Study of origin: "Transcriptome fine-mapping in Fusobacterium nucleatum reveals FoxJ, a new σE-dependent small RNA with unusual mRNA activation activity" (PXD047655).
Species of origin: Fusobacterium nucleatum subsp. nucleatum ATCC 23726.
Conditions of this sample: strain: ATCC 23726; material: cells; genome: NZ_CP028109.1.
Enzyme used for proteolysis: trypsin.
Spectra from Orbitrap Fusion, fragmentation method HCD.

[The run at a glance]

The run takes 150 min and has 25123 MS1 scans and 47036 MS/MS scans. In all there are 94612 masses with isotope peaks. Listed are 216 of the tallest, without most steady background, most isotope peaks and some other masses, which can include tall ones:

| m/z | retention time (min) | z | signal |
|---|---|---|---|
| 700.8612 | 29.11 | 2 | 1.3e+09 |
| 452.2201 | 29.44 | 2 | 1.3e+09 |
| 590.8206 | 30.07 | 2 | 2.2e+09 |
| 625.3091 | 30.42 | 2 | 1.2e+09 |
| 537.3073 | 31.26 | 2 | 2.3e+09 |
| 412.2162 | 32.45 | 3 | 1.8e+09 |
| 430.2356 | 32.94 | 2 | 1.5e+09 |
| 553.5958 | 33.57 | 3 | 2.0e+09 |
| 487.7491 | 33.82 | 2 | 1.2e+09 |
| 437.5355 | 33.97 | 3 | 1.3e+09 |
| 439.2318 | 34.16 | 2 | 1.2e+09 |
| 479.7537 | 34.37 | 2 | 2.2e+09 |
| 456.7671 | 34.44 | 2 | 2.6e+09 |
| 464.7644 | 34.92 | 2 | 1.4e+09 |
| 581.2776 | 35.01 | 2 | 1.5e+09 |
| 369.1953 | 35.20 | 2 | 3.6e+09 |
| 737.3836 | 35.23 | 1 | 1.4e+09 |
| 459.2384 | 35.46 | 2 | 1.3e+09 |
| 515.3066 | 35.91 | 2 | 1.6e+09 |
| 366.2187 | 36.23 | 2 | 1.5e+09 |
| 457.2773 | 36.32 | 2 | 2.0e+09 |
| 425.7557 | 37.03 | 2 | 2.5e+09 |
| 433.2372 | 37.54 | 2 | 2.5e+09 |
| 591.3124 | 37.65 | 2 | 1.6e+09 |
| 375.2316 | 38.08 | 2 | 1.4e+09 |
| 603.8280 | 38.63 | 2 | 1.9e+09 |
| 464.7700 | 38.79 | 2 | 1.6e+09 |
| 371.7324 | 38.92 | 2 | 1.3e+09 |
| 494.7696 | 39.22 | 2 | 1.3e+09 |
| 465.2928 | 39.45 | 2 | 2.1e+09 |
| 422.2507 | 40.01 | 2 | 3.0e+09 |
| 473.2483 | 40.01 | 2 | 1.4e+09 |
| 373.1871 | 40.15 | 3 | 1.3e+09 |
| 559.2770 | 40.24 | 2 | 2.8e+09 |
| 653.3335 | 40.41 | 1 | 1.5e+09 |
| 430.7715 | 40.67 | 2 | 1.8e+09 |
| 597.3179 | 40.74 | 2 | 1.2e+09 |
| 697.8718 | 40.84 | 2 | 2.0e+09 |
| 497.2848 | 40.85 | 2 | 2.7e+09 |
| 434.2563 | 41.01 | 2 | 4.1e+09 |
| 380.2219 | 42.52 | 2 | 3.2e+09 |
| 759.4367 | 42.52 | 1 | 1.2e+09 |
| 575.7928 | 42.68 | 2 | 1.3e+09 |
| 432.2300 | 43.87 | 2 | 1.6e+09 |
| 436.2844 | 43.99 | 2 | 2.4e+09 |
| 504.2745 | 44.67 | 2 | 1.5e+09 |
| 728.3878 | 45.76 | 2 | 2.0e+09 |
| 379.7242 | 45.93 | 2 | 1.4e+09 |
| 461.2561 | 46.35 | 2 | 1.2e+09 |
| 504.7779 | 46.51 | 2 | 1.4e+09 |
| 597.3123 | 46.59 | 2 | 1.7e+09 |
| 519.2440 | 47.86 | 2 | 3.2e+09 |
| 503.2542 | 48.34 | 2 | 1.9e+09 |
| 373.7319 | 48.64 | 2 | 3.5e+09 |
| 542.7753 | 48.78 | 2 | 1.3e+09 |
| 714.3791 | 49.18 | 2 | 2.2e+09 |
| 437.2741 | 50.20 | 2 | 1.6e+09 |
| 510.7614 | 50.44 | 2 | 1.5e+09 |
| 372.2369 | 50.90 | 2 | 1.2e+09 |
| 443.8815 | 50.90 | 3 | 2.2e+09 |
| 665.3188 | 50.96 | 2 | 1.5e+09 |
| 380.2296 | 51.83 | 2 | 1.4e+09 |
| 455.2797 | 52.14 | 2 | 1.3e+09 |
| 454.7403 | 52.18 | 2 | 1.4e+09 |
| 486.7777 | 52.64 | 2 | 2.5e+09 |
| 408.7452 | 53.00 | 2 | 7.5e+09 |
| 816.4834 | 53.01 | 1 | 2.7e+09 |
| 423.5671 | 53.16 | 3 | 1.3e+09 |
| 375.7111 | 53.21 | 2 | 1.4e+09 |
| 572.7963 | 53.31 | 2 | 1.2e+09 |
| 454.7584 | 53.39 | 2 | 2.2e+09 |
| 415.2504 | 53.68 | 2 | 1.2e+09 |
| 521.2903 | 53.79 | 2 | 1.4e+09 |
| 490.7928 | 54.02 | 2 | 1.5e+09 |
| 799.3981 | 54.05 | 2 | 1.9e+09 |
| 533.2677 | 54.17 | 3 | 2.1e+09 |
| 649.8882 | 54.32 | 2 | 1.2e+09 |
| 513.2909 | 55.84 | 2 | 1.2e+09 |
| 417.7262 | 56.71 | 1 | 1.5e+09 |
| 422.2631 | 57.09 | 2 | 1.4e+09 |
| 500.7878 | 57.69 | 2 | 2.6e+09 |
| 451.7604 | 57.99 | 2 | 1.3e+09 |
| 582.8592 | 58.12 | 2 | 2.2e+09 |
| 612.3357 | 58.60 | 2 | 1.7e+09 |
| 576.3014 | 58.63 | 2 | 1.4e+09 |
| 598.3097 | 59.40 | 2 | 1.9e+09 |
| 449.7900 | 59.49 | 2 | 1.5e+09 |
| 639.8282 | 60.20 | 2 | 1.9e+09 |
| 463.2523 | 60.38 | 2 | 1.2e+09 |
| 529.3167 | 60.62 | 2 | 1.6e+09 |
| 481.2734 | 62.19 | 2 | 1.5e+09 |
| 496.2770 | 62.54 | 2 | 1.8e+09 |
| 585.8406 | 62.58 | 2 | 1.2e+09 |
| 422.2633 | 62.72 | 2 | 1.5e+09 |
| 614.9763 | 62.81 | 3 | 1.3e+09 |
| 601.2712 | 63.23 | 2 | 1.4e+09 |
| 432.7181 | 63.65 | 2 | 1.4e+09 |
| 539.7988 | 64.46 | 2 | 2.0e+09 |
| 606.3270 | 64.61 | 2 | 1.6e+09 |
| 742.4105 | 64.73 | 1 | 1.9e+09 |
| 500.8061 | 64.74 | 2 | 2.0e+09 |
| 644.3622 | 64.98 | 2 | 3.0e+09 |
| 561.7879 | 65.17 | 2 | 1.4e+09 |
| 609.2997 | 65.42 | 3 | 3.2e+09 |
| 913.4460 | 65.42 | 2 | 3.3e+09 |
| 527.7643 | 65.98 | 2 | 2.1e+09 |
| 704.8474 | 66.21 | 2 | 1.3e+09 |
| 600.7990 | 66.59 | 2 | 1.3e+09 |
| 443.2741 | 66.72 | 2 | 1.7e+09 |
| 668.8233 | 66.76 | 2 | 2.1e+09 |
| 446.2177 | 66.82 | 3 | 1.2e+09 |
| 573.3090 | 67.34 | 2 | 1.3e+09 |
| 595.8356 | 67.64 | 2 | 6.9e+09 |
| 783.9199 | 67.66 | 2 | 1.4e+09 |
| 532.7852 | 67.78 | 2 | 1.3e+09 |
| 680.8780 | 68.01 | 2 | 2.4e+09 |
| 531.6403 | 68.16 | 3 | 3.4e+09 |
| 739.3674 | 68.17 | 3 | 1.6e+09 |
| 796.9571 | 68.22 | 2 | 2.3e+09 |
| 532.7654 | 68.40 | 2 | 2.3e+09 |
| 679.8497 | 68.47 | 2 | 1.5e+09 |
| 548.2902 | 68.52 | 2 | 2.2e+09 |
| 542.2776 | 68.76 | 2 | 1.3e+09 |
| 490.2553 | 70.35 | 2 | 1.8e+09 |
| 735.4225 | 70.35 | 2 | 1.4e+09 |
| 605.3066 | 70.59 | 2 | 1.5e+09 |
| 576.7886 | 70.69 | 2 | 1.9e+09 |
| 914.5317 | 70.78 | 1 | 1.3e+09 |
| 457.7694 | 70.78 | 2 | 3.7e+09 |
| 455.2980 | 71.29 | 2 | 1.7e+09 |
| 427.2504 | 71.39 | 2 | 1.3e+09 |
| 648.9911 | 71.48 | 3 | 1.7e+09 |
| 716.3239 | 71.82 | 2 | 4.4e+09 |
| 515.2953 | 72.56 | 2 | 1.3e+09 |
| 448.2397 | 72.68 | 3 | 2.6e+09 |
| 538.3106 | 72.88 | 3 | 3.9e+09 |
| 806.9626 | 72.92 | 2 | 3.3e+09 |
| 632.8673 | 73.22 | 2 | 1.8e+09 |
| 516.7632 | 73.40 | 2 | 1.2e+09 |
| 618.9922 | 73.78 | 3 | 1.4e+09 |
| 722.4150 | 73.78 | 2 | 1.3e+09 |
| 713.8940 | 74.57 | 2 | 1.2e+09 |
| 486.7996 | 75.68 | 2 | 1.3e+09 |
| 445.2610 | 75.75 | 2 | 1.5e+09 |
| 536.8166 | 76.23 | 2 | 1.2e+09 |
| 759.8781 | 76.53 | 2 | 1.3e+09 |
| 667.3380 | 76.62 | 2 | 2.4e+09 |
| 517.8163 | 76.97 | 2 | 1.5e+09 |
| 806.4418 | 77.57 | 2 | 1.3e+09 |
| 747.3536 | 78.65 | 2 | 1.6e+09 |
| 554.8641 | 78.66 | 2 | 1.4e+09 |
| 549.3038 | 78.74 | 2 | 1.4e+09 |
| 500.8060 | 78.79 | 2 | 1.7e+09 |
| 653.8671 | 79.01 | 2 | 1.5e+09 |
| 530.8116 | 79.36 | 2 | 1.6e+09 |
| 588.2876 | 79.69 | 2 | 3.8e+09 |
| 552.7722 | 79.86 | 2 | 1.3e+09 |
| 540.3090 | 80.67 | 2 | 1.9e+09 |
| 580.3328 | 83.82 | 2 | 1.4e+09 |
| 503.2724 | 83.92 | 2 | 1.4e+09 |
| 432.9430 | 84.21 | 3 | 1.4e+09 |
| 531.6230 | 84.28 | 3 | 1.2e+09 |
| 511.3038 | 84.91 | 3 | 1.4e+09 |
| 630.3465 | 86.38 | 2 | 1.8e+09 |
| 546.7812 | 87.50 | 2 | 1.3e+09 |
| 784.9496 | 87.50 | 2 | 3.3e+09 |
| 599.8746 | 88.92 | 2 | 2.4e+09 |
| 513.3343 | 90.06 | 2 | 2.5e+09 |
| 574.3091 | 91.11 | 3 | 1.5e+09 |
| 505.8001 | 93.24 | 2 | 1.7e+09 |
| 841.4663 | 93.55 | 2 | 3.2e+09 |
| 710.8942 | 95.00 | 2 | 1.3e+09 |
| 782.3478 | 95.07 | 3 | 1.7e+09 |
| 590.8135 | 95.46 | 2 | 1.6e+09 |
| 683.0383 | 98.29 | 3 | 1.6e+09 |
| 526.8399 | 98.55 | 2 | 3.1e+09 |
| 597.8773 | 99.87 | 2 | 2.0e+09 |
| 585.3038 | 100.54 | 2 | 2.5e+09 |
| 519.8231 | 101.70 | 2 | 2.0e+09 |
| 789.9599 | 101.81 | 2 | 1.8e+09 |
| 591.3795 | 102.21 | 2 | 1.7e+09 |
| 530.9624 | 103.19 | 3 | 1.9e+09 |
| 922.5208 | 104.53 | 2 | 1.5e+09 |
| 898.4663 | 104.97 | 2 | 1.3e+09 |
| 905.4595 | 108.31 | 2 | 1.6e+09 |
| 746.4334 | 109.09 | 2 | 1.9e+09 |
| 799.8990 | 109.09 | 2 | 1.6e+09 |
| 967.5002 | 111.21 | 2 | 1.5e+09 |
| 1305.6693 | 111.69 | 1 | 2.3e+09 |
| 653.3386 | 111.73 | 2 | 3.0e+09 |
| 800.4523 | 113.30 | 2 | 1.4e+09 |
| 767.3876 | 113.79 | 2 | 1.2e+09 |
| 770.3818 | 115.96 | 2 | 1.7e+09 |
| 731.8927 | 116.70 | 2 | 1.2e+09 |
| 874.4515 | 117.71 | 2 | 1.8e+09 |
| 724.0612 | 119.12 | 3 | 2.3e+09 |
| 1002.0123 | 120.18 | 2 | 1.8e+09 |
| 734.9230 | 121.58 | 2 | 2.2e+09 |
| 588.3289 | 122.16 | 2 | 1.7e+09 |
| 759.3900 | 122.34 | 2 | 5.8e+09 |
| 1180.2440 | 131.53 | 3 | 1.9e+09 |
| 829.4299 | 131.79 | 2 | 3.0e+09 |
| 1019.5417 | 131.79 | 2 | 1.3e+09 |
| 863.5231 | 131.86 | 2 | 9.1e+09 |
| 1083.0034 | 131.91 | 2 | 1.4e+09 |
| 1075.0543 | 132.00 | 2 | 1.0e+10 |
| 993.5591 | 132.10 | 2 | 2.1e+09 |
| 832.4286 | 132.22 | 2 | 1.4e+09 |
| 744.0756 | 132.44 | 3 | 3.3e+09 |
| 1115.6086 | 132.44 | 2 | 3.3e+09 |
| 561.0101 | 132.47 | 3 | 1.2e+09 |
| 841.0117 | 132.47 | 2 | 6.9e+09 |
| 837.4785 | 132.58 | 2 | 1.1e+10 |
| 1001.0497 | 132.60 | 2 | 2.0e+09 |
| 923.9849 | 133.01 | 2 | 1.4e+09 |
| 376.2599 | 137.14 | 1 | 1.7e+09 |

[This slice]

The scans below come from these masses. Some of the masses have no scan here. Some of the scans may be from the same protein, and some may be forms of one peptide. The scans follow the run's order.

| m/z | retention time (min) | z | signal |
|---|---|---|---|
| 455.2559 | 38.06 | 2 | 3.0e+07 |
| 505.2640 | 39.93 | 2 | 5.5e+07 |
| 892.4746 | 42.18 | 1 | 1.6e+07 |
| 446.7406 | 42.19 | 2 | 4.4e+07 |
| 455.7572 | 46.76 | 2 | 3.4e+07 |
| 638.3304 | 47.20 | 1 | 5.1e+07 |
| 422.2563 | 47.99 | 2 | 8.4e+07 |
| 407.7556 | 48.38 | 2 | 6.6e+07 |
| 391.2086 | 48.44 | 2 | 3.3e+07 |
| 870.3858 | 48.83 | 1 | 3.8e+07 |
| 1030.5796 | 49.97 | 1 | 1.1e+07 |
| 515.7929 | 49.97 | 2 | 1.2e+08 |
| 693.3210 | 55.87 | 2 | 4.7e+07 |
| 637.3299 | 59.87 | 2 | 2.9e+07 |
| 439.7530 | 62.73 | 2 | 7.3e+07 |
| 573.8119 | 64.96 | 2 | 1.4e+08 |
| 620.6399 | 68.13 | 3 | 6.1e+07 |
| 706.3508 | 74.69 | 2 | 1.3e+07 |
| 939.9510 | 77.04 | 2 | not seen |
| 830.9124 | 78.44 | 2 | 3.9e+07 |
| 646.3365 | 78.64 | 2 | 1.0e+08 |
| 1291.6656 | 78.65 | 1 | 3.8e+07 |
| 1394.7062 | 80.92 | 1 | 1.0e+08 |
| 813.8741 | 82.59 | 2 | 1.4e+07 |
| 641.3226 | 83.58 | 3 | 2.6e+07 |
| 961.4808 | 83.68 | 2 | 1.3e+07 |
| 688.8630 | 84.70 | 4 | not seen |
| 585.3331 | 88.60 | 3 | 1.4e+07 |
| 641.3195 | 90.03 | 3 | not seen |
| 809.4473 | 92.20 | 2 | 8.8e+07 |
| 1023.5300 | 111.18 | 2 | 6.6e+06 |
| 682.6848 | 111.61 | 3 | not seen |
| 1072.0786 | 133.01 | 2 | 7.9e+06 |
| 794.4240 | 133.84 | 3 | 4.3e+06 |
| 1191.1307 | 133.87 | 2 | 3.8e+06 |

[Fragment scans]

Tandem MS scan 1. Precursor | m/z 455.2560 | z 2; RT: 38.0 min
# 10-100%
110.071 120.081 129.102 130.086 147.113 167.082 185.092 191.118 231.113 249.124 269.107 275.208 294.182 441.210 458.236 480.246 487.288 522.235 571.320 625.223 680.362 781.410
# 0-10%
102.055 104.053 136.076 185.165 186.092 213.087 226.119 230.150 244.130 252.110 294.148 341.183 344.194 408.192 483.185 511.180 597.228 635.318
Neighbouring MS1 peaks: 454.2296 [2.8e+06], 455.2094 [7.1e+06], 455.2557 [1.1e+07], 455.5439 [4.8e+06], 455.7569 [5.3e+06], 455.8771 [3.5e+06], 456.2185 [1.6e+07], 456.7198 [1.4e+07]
Peak identities:
- 147.113: y1
- 294.182: y2
- 480.246: y4
- 680.362: y6
- 781.410: y7
- 230.150: b2
- 487.288: b5
- 129.102: y1-H2O
- 130.086: y1-NH3
- 102.055: imm E
- 120.081: imm F
Hits:
- KTSLGEFK - 99%
Protein: DNA gyrase subunit A (gyrA, D5RE79)

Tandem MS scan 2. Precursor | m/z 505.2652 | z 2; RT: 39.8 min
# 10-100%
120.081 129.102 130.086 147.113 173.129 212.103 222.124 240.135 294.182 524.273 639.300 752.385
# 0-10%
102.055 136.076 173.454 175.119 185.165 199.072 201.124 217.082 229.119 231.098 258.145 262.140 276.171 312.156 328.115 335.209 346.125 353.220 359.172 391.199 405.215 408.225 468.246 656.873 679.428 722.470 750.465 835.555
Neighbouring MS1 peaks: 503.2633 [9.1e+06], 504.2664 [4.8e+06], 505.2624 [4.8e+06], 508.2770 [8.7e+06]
Peak identities:
- 147.113: y1
- 294.182: y2
- 524.273: y4
- 639.300: y5
- 752.385: y6
- 258.145: b2
- 129.102: y1-H2O
- 130.086: y1-NH3
- 276.171: y2-H2O
- 405.215: y3-H2O
- 240.135: b2-H2O
- 353.220: b3-H2O
- 468.246: b4-H2O
- 102.055: a1
- 199.072: int DT-H2O
- 201.124: int ID-CO
- 217.082: int DT
- 229.119: int ID
- 231.098: int TE
- 328.115: int DTE-H2O
- 346.125: int DTE
- 120.081: imm F
Hits:
- EKIDTEFK - 99%
Protein: DNA gyrase subunit A (gyrA, D5RE79)

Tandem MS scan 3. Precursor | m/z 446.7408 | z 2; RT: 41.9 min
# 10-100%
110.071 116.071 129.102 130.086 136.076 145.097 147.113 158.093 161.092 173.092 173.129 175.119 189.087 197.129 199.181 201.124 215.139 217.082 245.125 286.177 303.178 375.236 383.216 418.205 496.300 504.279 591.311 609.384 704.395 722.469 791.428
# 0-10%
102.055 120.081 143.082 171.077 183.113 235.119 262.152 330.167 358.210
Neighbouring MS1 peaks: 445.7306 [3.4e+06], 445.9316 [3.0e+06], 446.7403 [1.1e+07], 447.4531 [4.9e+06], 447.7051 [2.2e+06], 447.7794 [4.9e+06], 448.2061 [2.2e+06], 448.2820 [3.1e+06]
Peak identities:
- 175.119: y1
- 262.152: y2
- 375.236: y3
- 504.279: y4
- 591.311: y5
- 704.395: y6
- 791.428: y7
- 189.087: b2
- 158.093: y1-NH3
- 245.125: y2-NH3
- 358.210: y3-NH3
- 171.077: b2-H2O
- 161.092: a2
- 330.167: int ISE
- 102.055: imm E
Hits:
- TSISEISR - 99%
Protein: DNA gyrase subunit A (gyrA, D5RE79)

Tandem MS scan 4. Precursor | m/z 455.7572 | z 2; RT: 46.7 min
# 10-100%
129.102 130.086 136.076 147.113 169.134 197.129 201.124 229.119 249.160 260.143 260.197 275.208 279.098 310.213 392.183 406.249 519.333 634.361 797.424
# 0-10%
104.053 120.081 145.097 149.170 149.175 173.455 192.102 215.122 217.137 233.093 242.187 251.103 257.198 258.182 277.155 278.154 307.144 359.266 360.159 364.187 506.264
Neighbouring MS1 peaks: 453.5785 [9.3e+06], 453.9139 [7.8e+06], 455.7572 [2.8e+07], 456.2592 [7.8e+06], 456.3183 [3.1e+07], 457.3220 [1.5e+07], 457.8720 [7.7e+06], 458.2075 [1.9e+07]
Peak identities:
- 147.113: y1
- 275.208: y2
- 406.249: y3
- 519.333: y4
- 634.361: y5
- 797.424: y6
- 277.155: b2
- 392.183: b3
- 129.102: y1-H2O
- 130.086: y1-NH3
- 257.198: y2-H2O
- 258.182: y2-NH3
- 249.160: a2
- 364.187: a3
- 201.124: int DI-CO
- 229.119: int DI
- 251.103: int YD-CO
- 260.143: int MK
- 279.098: int YD
- 360.159: int DIM
- 104.053: imm M
- 136.076: imm Y
Hits:
- IYDIMKK - 99%
Protein: DNA gyrase subunit A (gyrA, D5RE79)

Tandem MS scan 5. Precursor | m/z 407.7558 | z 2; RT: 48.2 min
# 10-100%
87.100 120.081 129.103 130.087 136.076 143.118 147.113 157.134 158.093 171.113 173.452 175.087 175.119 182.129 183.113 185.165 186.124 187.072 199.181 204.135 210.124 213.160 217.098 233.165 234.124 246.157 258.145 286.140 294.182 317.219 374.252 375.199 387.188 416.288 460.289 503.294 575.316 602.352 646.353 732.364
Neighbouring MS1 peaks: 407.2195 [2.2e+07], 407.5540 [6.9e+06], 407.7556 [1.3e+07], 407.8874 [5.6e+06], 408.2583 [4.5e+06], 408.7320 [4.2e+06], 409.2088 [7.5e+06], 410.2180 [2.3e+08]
Peak identities:
- 147.113: y1
- 204.135: y2
- 317.219: y3
- 416.288: y4
- 602.352: y6
- 213.160: b2
- 129.103: y1-H2O
- 130.087: y1-NH3
- 186.124: y2-H2O
- 185.165: a2
- 286.140: int VGE
Hits:
- IVGEVLGK - 99%
Protein: DNA gyrase subunit A (gyrA, D5RE79)

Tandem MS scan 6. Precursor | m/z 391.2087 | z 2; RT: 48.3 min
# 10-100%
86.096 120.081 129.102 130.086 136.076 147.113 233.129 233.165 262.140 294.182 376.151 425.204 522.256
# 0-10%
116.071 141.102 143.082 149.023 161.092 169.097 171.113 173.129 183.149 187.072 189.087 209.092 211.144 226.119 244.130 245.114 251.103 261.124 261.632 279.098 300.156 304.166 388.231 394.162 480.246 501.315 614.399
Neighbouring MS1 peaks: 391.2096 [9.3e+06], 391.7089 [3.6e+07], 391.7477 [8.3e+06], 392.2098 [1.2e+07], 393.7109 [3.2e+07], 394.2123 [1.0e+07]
Compared with scan 1, the neutral mass is about 128.09 Da lighter. The peaks in common include scan 1's y1, y2 and y4.
Peak identities:
- 147.113: y1
- 294.182: y2
- 480.246: y4
- 189.087: b2
- 129.102: y1-H2O
- 130.086: y1-NH3
- 161.092: a2
- 171.113: int LG
- 187.072: int GE
- 300.156: int LGE
- 86.096: imm L/I
- 120.081: imm F
Hits:
- TSLGEFK - 98%
Protein: DNA gyrase subunit A (gyrA, D5RE79)

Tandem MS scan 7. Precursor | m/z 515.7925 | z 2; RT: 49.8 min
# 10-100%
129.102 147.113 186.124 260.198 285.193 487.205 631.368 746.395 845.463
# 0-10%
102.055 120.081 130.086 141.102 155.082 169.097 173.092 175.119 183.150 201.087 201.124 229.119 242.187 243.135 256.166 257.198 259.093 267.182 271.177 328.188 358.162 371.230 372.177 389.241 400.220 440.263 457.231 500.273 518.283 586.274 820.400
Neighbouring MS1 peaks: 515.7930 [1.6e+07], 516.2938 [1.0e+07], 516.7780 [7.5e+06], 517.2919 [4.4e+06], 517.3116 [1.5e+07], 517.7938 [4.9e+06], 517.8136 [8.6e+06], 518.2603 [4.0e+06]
Peak identities:
- 147.113: y1
- 260.198: y2
- 389.241: y3
- 518.283: y4
- 631.368: y5
- 746.395: y6
- 845.463: y7
- 186.124: b2
- 285.193: b3
- 400.220: b4
- 129.102: y1-H2O
- 130.086: y1-NH3
- 242.187: y2-H2O
- 371.230: y3-H2O
- 500.273: y4-H2O
- 169.097: b2-NH3
- 267.182: b3-H2O
- 257.198: a3
- 201.124: int DI-CO
- 229.119: int DI
- 243.135: int IE
- 259.093: int EE
- 328.188: int VDI
- 358.162: int DIE
- 372.177: int IEE
- 457.231: int VDIE
- 487.205: int DIEE
- 102.055: imm E
Hits:
- GKVDIEELK - 99%
Protein: DNA gyrase subunit A (gyrA, D5RE79)

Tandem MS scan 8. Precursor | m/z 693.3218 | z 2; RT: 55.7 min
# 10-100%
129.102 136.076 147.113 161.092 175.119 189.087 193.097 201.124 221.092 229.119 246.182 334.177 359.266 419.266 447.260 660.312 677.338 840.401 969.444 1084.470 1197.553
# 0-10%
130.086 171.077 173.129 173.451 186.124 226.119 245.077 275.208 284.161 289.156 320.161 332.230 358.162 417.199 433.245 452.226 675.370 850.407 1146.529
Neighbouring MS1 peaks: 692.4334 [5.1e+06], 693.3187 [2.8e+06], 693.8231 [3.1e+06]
Peak identities:
- 175.119: y1
- 452.226: y3
- 677.338: y5
- 840.401: y6
- 969.444: y7
- 1084.470: y8
- 1197.553: y9
- 189.087: b2
- 417.199: b4
- 660.312: y5-NH3
- 171.077: b2-H2O
- 284.161: b3-H2O
- 161.092: a2
- 173.129: int SL-CO
- 201.124: int SL
- 226.119: int PQ
- 229.119: int LD
- 245.077: int DE
- 358.162: int LDE
- 136.076: imm Y
Hits:
- TSLDEYPQYNR - 99%
Protein: DNA gyrase subunit A (gyrA, D5RE79)

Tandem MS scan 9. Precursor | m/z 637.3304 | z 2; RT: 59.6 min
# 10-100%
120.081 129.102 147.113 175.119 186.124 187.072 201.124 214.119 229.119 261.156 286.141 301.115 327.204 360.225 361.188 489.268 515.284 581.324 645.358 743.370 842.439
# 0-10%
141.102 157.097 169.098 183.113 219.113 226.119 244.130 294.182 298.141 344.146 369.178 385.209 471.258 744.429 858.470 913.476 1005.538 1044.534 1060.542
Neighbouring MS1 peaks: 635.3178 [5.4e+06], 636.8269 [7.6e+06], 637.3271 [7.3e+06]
Peak identities:
- 147.113: y1
- 515.284: y5
- 743.370: y8
- 842.439: y9
- 913.476: y10
- 1060.542: y11
- 214.119: b2
- 361.188: b3
- 129.102: y1-H2O
- 201.124: y2-NH3
- 186.124: a2
- 157.097: int VG
- 219.113: int FA
- 298.141: int PEA
- 369.178: int PEAA
- 120.081: imm F
Hits:
- NVFAVGGNPEAAK - 98%
Protein: Branched-chain amino acid ABC transporter, permease protein (mglC, D5RD14)
Probable second peptide in the scan: DLGENVGVEVNK, 2+, precursor 636.83. Ions: b2 229.119, y2 261.156, b3 286.141, y3 360.225, y4 489.268, y6 645.358, y7 744.429, y8 858.470, y10 1044.534

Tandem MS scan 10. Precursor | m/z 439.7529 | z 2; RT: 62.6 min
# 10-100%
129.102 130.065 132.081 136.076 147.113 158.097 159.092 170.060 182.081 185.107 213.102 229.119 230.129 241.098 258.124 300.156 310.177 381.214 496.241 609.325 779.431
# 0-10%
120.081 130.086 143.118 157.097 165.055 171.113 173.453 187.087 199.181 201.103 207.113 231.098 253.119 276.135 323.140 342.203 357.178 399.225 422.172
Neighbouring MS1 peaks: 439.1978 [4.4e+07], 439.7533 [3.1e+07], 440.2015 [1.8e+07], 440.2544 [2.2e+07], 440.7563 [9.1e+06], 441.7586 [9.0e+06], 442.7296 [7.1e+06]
Peak identities:
- 147.113: y1
- 310.177: y2
- 381.214: y3
- 496.241: y4
- 609.325: y5
- 779.431: y7
- 157.097: b2
- 130.086: y1-NH3
- 129.102: a2
- 300.156: int IDA
- 342.203: int IID
- 399.225: int GIID
- 136.076: imm Y
Hits:
- VGIIDAYK - 99%
Protein: DNA gyrase subunit A (gyrA, D5RE79)

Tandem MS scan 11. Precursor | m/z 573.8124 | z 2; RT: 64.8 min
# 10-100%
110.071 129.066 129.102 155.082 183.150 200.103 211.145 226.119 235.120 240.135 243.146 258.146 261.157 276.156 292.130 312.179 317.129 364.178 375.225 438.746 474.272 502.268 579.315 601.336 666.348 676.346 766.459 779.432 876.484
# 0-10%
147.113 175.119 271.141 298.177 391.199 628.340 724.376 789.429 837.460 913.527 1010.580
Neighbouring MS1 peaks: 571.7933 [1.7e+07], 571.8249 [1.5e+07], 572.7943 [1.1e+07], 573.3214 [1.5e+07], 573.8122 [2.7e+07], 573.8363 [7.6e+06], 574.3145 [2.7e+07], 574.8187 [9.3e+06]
Peak identities:
- 147.113: y1
- 276.156: y2
- 375.225: y3
- 579.315: y5
- 666.348: y6
- 779.432: y7
- 876.484: y8
- 438.746: y8^2
- 129.066: b2
- 200.103: b3
- 271.141: b4
- 129.102: y1-H2O
- 258.146: y2-H2O
- 243.146: a4
- 183.150: int PI-CO
- 211.145: int PI
- 240.135: int AAP
- 292.130: int SGF
- 298.177: int PIS
- 391.199: int SGFV
- 502.268: int PISGF
- 601.336: int PISGFV
Hits:
- AGAAPISGFVEK - 99%
Protein: Branched-chain amino acid ABC transporter, permease protein (mglC, D5RD14)

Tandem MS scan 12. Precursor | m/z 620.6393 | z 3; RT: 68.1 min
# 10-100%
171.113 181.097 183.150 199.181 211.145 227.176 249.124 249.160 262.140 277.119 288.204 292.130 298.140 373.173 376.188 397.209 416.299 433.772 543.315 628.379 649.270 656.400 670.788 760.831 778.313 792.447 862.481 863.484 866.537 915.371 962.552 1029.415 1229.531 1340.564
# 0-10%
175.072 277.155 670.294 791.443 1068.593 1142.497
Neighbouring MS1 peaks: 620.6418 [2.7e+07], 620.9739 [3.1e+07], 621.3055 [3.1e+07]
Peak identities:
- 262.140: y2
- 649.270: y5
- 778.313: y6
- 915.371: y7
- 1029.415: y8
- 1142.497: y9
- 1229.531: y10
- 760.831: y12^2
- 227.176: b2
- 373.173: y3-H2O
- 1340.564: y11-NH3
- 670.294: y11-H2O^2
- 670.788: y11-NH3^2
- 199.181: a2
- 249.160: int LY-CO
- 277.155: int LY
- 292.130: int YQ
Hits:
- ILLYQSLNHEEEEDK - 99%
Protein: Uncharacterized protein (HMPREF0397_1129, D5RD44)

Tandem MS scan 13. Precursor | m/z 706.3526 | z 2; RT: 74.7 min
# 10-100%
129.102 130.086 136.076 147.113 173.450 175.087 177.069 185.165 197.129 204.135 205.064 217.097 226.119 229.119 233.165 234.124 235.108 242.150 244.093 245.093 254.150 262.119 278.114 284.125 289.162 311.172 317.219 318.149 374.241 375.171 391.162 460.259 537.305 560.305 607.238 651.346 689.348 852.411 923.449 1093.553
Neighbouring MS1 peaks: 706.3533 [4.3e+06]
Peak identities:
- 147.113: y1
- 374.241: y3
- 537.305: y4
- 651.346: y5
- 262.119: b2
- 391.162: b3
- 129.102: y1-H2O
- 130.086: y1-NH3
- 245.093: b2-NH3
- 234.124: a2
- 136.076: imm Y
Hits:
- NFEELQNYNIK - 90%
Protein: DNA 3'-5' helicase (HMPREF0397_0882, D5RCE7)
Probable second peptide in the scan: M(ox)GLGIAYENELGK, 2+, precursor 705.85. Ions: y2 204.135, b2 205.064, y3 317.219, b3 318.149, b4 375.171, y5 560.305, y6 689.348, y7 852.411, y8 923.449, y10 1093.553

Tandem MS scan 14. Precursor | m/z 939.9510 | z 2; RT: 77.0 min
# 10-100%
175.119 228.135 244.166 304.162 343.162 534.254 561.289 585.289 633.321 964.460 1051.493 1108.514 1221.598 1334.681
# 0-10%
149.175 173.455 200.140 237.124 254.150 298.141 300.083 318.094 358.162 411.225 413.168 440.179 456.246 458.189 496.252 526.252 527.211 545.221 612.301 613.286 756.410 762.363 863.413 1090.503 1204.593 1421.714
Peak identities:
- 175.119: y1
- 304.162: y2
- 534.254: y4
- 633.321: y5
- 762.363: y6
- 863.413: y7
- 964.460: y8
- 1051.493: y9
- 526.252: y9^2
- 1108.514: y10
- 1221.598: y11
- 1334.681: y12
- 1421.714: y13
- 228.135: b3
- 343.162: b4
- 458.189: b5
- 545.221: b6
- 1090.503: y10-H2O
- 440.179: b5-H2O
- 527.211: b6-H2O
- 200.140: a3
- 300.083: int DDS-H2O
- 318.094: int DDS
Hits:
- AGVDDSILGSTTEVTEER - 99%
Protein: Sodium/glutamate symporter (HMPREF3221_02187, A0A133NFU0)

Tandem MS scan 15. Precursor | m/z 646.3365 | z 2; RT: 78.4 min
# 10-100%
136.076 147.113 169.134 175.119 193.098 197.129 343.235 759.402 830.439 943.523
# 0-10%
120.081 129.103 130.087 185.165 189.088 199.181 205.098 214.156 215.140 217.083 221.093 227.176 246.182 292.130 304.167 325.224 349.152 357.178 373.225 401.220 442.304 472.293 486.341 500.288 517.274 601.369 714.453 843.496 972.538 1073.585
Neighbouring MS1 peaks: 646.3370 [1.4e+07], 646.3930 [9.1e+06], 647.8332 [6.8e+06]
Peak identities:
- 175.119: y1
- 517.274: y4
- 759.402: y6
- 830.439: y7
- 943.523: y8
- 221.093: b2
- 349.152: b3
- 193.098: a2
- 357.178: int LEN
- 136.076: imm Y
Hits:
- GYQIALENIDR - 99%
Protein: DNA gyrase subunit A (gyrA, D5RE79)

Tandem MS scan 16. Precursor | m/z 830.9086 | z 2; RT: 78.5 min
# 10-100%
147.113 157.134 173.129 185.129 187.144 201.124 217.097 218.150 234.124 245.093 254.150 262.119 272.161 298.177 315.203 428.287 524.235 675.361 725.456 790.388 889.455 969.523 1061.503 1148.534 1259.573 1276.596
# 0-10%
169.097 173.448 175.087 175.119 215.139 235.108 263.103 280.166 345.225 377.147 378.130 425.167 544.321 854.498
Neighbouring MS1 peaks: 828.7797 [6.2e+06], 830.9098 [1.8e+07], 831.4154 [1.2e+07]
Peak identities:
- 147.113: y1
- 218.150: y2
- 315.203: y3
- 428.287: y4
- 725.456: y7
- 854.498: y8
- 969.523: y9
- 262.119: b2
- 377.147: b3
- 201.124: y2-NH3
- 298.177: y3-NH3
- 245.093: b2-NH3
- 234.124: a2
- 169.097: int PA
- 235.108: int FD-CO
- 263.103: int FD
- 378.130: int FDD
Hits:
- NFDDSLDEPTVLPAK - 99%
Protein: DNA gyrase subunit A (gyrA, D5RE79)
Probable second peptide in the scan: ALSLQSGDVDMAQGIR, 2+, precursor 830.92. Ions: y1 175.119, b2 185.129, b3 272.161, y3 345.225, y5 544.321, y6 675.361, y7 790.388, y8 889.455, y10 1061.503, y11 1148.534, y12 1276.596

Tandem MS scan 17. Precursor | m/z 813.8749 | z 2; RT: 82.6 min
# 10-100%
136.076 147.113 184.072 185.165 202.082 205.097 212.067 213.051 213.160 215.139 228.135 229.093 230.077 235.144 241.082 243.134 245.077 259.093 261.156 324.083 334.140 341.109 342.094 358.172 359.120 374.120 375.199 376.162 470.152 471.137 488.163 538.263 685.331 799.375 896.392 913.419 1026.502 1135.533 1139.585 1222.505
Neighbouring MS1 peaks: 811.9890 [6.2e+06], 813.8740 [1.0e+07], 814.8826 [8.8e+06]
Peak identities:
- 147.113: y1
- 261.156: y2
- 375.199: y3
- 538.263: y4
- 685.331: y5
- 799.375: y6
- 913.419: y7
- 1026.502: y8
- 1139.585: y9
- 230.077: b2
- 359.120: b3
- 488.163: b4
- 358.172: y3-NH3
- 896.392: y7-NH3
- 212.067: b2-H2O
- 213.051: b2-NH3
- 341.109: b3-H2O
- 342.094: b3-NH3
- 470.152: b4-H2O
- 471.137: b4-NH3
- 202.082: a2
- 215.139: int EI-CO
- 228.135: int LN
- 229.093: int NN
- 241.082: int EE-H2O
- 243.134: int EI
- 245.077: int DE
- 259.093: int EE
- 374.120: int DEE
- 376.162: int NNF
- 136.076: imm Y
Hits:
- NDEEILNNFYNNK - 99%
Protein: Uncharacterized protein (HMPREF0397_1129, D5RD44)

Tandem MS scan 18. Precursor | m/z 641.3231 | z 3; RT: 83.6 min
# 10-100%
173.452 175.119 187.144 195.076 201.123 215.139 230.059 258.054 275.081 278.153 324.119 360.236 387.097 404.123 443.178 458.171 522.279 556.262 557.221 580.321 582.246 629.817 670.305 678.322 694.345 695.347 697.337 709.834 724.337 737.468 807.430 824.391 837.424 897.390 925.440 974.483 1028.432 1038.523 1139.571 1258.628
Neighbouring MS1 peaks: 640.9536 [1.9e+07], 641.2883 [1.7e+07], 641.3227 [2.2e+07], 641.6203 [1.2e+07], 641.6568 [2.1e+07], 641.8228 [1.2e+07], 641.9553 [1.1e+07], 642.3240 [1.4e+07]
Peak identities:
- 175.119: y1
- 360.236: y3
- 580.321: y5
- 695.347: y6
- 824.391: y7
- 925.440: y8
- 1038.523: y9
- 1139.571: y10
- 557.221: b5
- 670.305: b6
- 678.322: y6-NH3
- 195.076: b2-NH3
- 324.119: b3-NH3
- 187.144: int LT-CO
- 215.139: int LT
- 443.178: int PETD
- 556.262: int PETDI
Hits:
- NPETDILTITEN(deam)GYGKR - 99%
Protein: DNA gyrase subunit A (gyrA, D5RE79)

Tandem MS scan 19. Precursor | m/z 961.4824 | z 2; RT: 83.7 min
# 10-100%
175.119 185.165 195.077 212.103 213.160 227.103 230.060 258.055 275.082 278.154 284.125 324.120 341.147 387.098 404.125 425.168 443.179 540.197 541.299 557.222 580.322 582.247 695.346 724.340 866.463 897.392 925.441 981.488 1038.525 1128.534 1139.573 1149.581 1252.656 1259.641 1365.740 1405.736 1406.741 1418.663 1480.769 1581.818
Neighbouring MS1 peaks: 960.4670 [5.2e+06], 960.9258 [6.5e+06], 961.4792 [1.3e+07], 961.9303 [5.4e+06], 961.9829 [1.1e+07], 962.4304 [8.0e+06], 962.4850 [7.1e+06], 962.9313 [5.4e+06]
Same neutral mass as scan 18, at another charge and at about the same time. The peaks in common include that scan's b5, y1, y5, y6, y8, y9 and y10.
Peak identities:
- 175.119: y1
- 580.322: y5
- 695.346: y6
- 925.441: y8
- 1038.525: y9
- 1139.573: y10
- 1252.656: y11
- 1365.740: y12
- 1480.769: y13
- 1581.818: y14
- 212.103: b2
- 341.147: b3
- 557.222: b5
- 195.077: b2-NH3
- 324.120: b3-NH3
- 425.168: b4-NH3
- 540.197: b5-NH3
- 227.103: int PE
- 443.179: int PETD
Hits:
- NPETDILTITEN(deam)GYGKR - 99%
Protein: DNA gyrase subunit A (gyrA, D5RE79)

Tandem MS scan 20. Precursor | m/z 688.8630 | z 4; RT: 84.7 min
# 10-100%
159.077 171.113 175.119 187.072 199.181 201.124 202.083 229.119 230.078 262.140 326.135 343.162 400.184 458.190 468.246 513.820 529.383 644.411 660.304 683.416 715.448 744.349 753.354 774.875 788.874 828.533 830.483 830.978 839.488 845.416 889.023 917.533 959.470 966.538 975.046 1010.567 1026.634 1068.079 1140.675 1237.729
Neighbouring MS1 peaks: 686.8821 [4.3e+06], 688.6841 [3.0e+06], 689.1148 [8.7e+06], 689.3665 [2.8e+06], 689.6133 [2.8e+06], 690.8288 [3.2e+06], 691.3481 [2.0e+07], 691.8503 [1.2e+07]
Peak identities: no assignments
Hits: no reliable match

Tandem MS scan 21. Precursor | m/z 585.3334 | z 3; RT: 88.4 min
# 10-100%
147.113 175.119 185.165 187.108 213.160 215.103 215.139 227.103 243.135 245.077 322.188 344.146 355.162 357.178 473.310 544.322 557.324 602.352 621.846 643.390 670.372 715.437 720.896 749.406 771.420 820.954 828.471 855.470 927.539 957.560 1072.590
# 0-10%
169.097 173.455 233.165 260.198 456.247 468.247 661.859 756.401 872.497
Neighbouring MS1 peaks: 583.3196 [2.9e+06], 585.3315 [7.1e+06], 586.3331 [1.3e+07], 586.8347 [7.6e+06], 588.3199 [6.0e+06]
Peak identities:
- 175.119: y1
- 872.497: y7
- 557.324: y9^2
- 621.846: y10^2
- 670.372: y11^2
- 720.896: y12^2
- 771.420: y13^2
- 820.954: y14^2
- 213.160: b2
- 756.401: y6-NH3
- 855.470: y7-NH3
- 661.859: y11-NH3^2
- 185.165: a2
- 215.139: int LE-CO
- 227.103: int PE
- 243.135: int LE
- 355.162: int PEQ
- 468.247: int PEQI
Hits:
- IVTTPEQIVLEEARR - 99%
Protein: arsenite-transporting ATPase (arsA, D5REL5)
Probable second peptide in the scan: VDEIIENVLK, 2+, precursor 586.33. Ions: y1 147.113, b2 215.103, y2 260.198, b3 344.146, y4 473.310, y5 602.352, y6 715.437, y8 957.560, y9 1072.590

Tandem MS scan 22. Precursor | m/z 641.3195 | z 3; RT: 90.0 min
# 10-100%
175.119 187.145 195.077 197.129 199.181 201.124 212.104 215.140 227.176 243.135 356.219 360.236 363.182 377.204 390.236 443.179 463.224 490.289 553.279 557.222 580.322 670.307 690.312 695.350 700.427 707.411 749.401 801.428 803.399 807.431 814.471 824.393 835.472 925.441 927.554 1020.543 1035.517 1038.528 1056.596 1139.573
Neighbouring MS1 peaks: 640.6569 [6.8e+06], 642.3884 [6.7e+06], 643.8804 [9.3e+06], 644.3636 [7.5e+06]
The same precursor as scan 18, but 6 min later. Recurring here: that scan's y1, y3, y5, y6, y7, y8, y9 and y10.
Peak identities:
- 175.119: y1
- 360.236: y3
- 580.322: y5
- 695.350: y6
- 824.393: y7
- 925.441: y8
- 463.224: y8^2
- 1038.528: y9
- 1139.573: y10
- 212.104: b2
- 557.222: b5
- 670.307: b6
- 195.077: b2-NH3
- 443.179: int PETD
Hits:
- NPETDILTITEN(deam)GYGKR - 99%
Protein: DNA gyrase subunit A (gyrA, D5RE79)

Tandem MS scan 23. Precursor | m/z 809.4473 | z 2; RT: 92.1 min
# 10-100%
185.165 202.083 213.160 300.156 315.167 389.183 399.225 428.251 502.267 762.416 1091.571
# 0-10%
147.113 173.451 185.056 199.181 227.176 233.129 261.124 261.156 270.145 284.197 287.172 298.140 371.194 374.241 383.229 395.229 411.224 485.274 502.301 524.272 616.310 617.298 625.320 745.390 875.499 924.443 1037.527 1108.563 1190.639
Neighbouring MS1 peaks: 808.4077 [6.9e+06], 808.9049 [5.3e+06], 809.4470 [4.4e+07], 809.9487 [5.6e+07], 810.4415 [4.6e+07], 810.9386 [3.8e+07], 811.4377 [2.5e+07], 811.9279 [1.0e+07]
Peak identities:
- 147.113: y1
- 261.156: y2
- 374.241: y3
- 502.301: y4
- 762.416: y6
- 875.499: y7
- 1091.571: y9
- 1190.639: y10
- 202.083: b2
- 315.167: b3
- 428.251: b4
- 485.274: y4-NH3
- 745.390: y6-NH3
- 185.056: b2-NH3
- 298.140: b3-NH3
- 411.224: b4-NH3
- 287.172: a3
- 199.181: int II-CO
- 227.176: int II
- 233.129: int PY-CO
- 261.124: int PY
- 389.183: int PYQ
- 502.267: int IPYQ
- 616.310: int PYQLN
Hits:
- SNIIVSEIPYQLNK - 99%
Protein: DNA gyrase subunit A (gyrA, D5RE79)
Probable second peptide in the scan: VLADIALNNATEFTK, 2+, precursor 810.44. Ions: b2 213.160, b3 284.197, y3 395.229, b4 399.225, y4 524.272, y5 625.320, y8 924.443, y9 1037.527, y10 1108.563

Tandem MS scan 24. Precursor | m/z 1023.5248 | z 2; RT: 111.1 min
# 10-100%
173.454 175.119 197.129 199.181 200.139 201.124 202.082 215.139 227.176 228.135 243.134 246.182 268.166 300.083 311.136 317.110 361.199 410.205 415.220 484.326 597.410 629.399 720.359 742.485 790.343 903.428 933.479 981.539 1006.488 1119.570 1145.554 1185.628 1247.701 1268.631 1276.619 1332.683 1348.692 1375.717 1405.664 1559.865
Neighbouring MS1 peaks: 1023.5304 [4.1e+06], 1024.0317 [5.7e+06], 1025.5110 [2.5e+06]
Peak identities:
- 175.119: y1
- 361.199: y2
- 933.479: y7
- 1276.619: y10
- 1405.664: y11
- 215.139: b2
- 415.220: b4
- 197.129: b2-H2O
- 268.166: b3-H2O
Hits:
- ITAELLEDIDKDTIDWR - 90%
Protein: DNA gyrase subunit A (gyrA, D5RE79)
Probable second peptide in the scan: SNDVAGDGTTTATILAQAIVK, 2+, precursor 1023.54. Ions: b2 202.082, y2 246.182, b3 317.110, y6 629.399, y7 742.485, y16 1559.865

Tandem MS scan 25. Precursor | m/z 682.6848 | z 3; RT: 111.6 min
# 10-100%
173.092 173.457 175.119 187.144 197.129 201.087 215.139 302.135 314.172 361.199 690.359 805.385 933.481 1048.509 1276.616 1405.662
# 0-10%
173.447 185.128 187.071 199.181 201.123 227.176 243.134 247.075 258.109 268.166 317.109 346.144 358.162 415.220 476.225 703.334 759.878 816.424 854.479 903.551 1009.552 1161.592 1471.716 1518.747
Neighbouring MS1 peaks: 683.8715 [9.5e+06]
The same neutral mass as scan 24, in a different charge state. Recurring here: that scan's b2, b4, y1, y2, y7, y10 and y11.
Peak identities:
- 175.119: y1
- 361.199: y2
- 476.225: y3
- 690.359: y5
- 805.385: y6
- 933.481: y7
- 1048.509: y8
- 1161.592: y9
- 1276.616: y10
- 1405.662: y11
- 703.334: y11^2
- 1518.747: y12
- 759.878: y12^2
- 816.424: y13^2
- 215.139: b2
- 415.220: b4
- 197.129: b2-H2O
- 268.166: b3-H2O
- 187.144: a2
- 173.092: int TA
- 199.181: int LL-CO
- 201.087: int AE
- 227.176: int LL
- 243.134: int EL
- 302.135: int TAE
- 314.172: int AEL
- 358.162: int LED
Hits:
- ITAELLEDIDKDTIDWR - 99%
Protein: DNA gyrase subunit A (gyrA, D5RE79)

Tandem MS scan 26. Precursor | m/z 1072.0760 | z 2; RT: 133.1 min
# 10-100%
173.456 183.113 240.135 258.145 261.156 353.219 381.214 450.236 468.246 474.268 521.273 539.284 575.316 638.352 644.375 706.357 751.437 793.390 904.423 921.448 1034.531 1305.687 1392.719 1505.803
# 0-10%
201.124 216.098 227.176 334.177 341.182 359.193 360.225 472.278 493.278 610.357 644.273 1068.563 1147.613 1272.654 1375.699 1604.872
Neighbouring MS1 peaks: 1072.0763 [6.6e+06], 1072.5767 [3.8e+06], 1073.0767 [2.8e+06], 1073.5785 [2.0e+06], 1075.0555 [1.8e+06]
Peak identities:
- 261.156: y2
- 360.225: y3
- 474.268: y4
- 575.316: y5
- 706.357: y6
- 793.390: y7
- 921.448: y8
- 1034.531: y9
- 1147.613: y10
- 1305.687: y12
- 1392.719: y13
- 1505.803: y14
- 1604.872: y15
- 381.214: b4
- 468.246: b5
- 539.284: b6
- 638.352: b7
- 751.437: b8
- 904.423: y8-NH3
- 1375.699: y13-NH3
- 450.236: b5-H2O
- 521.273: b6-H2O
- 183.113: a2
- 240.135: a3
- 353.219: a4
- 610.357: a7
- 201.124: int LS
- 216.098: int QS
- 227.176: int LL
- 258.145: int GLS
- 359.193: int ISGT
Hits:
- (pyro)-QVGLSAVISGTLLQSMTNVNK - 99%
Protein: Branched-chain amino acid ABC transporter, permease protein (mglC, D5RD14)

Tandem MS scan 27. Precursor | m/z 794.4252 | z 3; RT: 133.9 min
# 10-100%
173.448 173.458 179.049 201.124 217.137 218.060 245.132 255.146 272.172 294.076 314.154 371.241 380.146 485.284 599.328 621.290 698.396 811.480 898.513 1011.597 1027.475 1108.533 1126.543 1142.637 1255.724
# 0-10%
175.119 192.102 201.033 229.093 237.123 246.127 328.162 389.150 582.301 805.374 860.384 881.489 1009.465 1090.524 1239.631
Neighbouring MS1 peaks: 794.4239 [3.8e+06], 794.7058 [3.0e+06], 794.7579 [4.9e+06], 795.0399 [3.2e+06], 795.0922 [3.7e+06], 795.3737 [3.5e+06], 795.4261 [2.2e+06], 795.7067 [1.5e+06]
Peak identities:
- 175.119: y1
- 272.172: y2
- 371.241: y3
- 485.284: y4
- 599.328: y5
- 698.396: y6
- 811.480: y7
- 898.513: y8
- 1011.597: y9
- 1142.637: y10
- 1255.724: y11
- 380.146: b3
- 621.290: b5
- 1027.475: b9
- 1126.543: b10
- 1239.631: b11
- 255.146: y2-NH3
- 582.301: y5-NH3
- 881.489: y8-NH3
- 805.374: b7-H2O
- 1009.465: b9-H2O
- 1108.533: b10-H2O
- 237.123: a2
- 201.124: int LS
- 217.137: int IM-CO
- 229.093: int NN
- 245.132: int IM
- 328.162: int VNN
Hits:
- YTDLQTTFGVIMLSLVNNVPR - 99%
Protein: DNA gyrase subunit A (gyrA, D5RE79)

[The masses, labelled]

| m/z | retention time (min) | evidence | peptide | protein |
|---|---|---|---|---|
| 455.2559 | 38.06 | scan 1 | KTSLGEFK | gyrA |
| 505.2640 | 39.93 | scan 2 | EKIDTEFK | gyrA |
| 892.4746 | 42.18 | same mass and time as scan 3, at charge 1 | TSISEISR | gyrA |
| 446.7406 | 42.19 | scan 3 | TSISEISR | gyrA |
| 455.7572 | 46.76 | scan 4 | IYDIMKK | gyrA |
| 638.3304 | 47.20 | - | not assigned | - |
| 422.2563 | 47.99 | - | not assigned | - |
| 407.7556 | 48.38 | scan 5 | IVGEVLGK | gyrA |
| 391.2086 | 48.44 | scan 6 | TSLGEFK | gyrA |
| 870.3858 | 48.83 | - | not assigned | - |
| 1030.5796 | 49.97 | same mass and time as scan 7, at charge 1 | GKVDIEELK | gyrA |
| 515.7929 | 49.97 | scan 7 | GKVDIEELK | gyrA |
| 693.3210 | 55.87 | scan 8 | TSLDEYPQYNR | gyrA |
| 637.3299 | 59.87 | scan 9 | NVFAVGGNPEAAK | mglC |
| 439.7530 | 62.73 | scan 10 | VGIIDAYK | gyrA |
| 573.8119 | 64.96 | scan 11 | AGAAPISGFVEK | mglC |
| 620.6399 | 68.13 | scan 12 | ILLYQSLNHEEEEDK | Uncharacterized protein (D5RD44) |
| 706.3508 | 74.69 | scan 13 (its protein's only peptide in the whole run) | NFEELQNYNIK | DNA 3'-5' helicase (D5RCE7) (rests on one peptide) |
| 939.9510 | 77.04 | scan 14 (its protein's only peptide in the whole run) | AGVDDSILGSTTEVTEER | Sodium/glutamate symporter (A0A133NFU0) (rests on one peptide) |
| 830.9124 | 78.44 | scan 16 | NFDDSLDEPTVLPAK | gyrA |
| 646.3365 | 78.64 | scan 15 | GYQIALENIDR | gyrA |
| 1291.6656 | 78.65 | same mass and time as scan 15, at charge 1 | GYQIALENIDR | gyrA |
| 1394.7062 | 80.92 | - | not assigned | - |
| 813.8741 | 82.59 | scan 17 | NDEEILNNFYNNK | Uncharacterized protein (D5RD44) |
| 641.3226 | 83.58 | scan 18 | NPETDILTITEN(deam)GYGKR | gyrA |
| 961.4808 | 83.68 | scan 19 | NPETDILTITEN(deam)GYGKR | gyrA |
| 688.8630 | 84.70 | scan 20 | not assigned | - |
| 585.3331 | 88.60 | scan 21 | IVTTPEQIVLEEARR | arsA |
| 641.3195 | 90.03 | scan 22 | NPETDILTITEN(deam)GYGKR | gyrA |
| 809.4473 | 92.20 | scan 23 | SNIIVSEIPYQLNK | gyrA |
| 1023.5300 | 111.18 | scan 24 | ITAELLEDIDKDTIDWR | gyrA |
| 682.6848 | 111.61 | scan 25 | ITAELLEDIDKDTIDWR | gyrA |
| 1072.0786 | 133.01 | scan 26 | (pyro)-QVGLSAVISGTLLQSMTNVNK | mglC |
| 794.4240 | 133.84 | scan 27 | YTDLQTTFGVIMLSLVNNVPR | gyrA |
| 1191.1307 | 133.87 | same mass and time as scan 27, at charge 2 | YTDLQTTFGVIMLSLVNNVPR | gyrA |

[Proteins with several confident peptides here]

- Scans 1, 2, 3, 4, 5, 6, 7, 8, 10, 15, 16, 18, 19, 22, 23, 24, 25 and 27: 15 peptides of DNA gyrase subunit A (gyrA, D5RE79). These scans cover residues 65-72, 126-142, 144-158, 223-230, 240-248, 252-265, 318-338, 377-387, 433-440, 459-465, 618-625, 703-730 and 771-778 of its 811 residues.
- Scans 9, 11 and 26: 3 peptides of Branched-chain amino acid ABC transporter, permease protein (mglC, D5RD14). These scans cover residues 78-98, 159-170 and 212-224 of its 339 residues.
- Scans 12 and 17: 2 peptides of Uncharacterized protein (HMPREF0397_1129, D5RD44). These scans cover residues 133-147 and 204-216 of its 216 residues.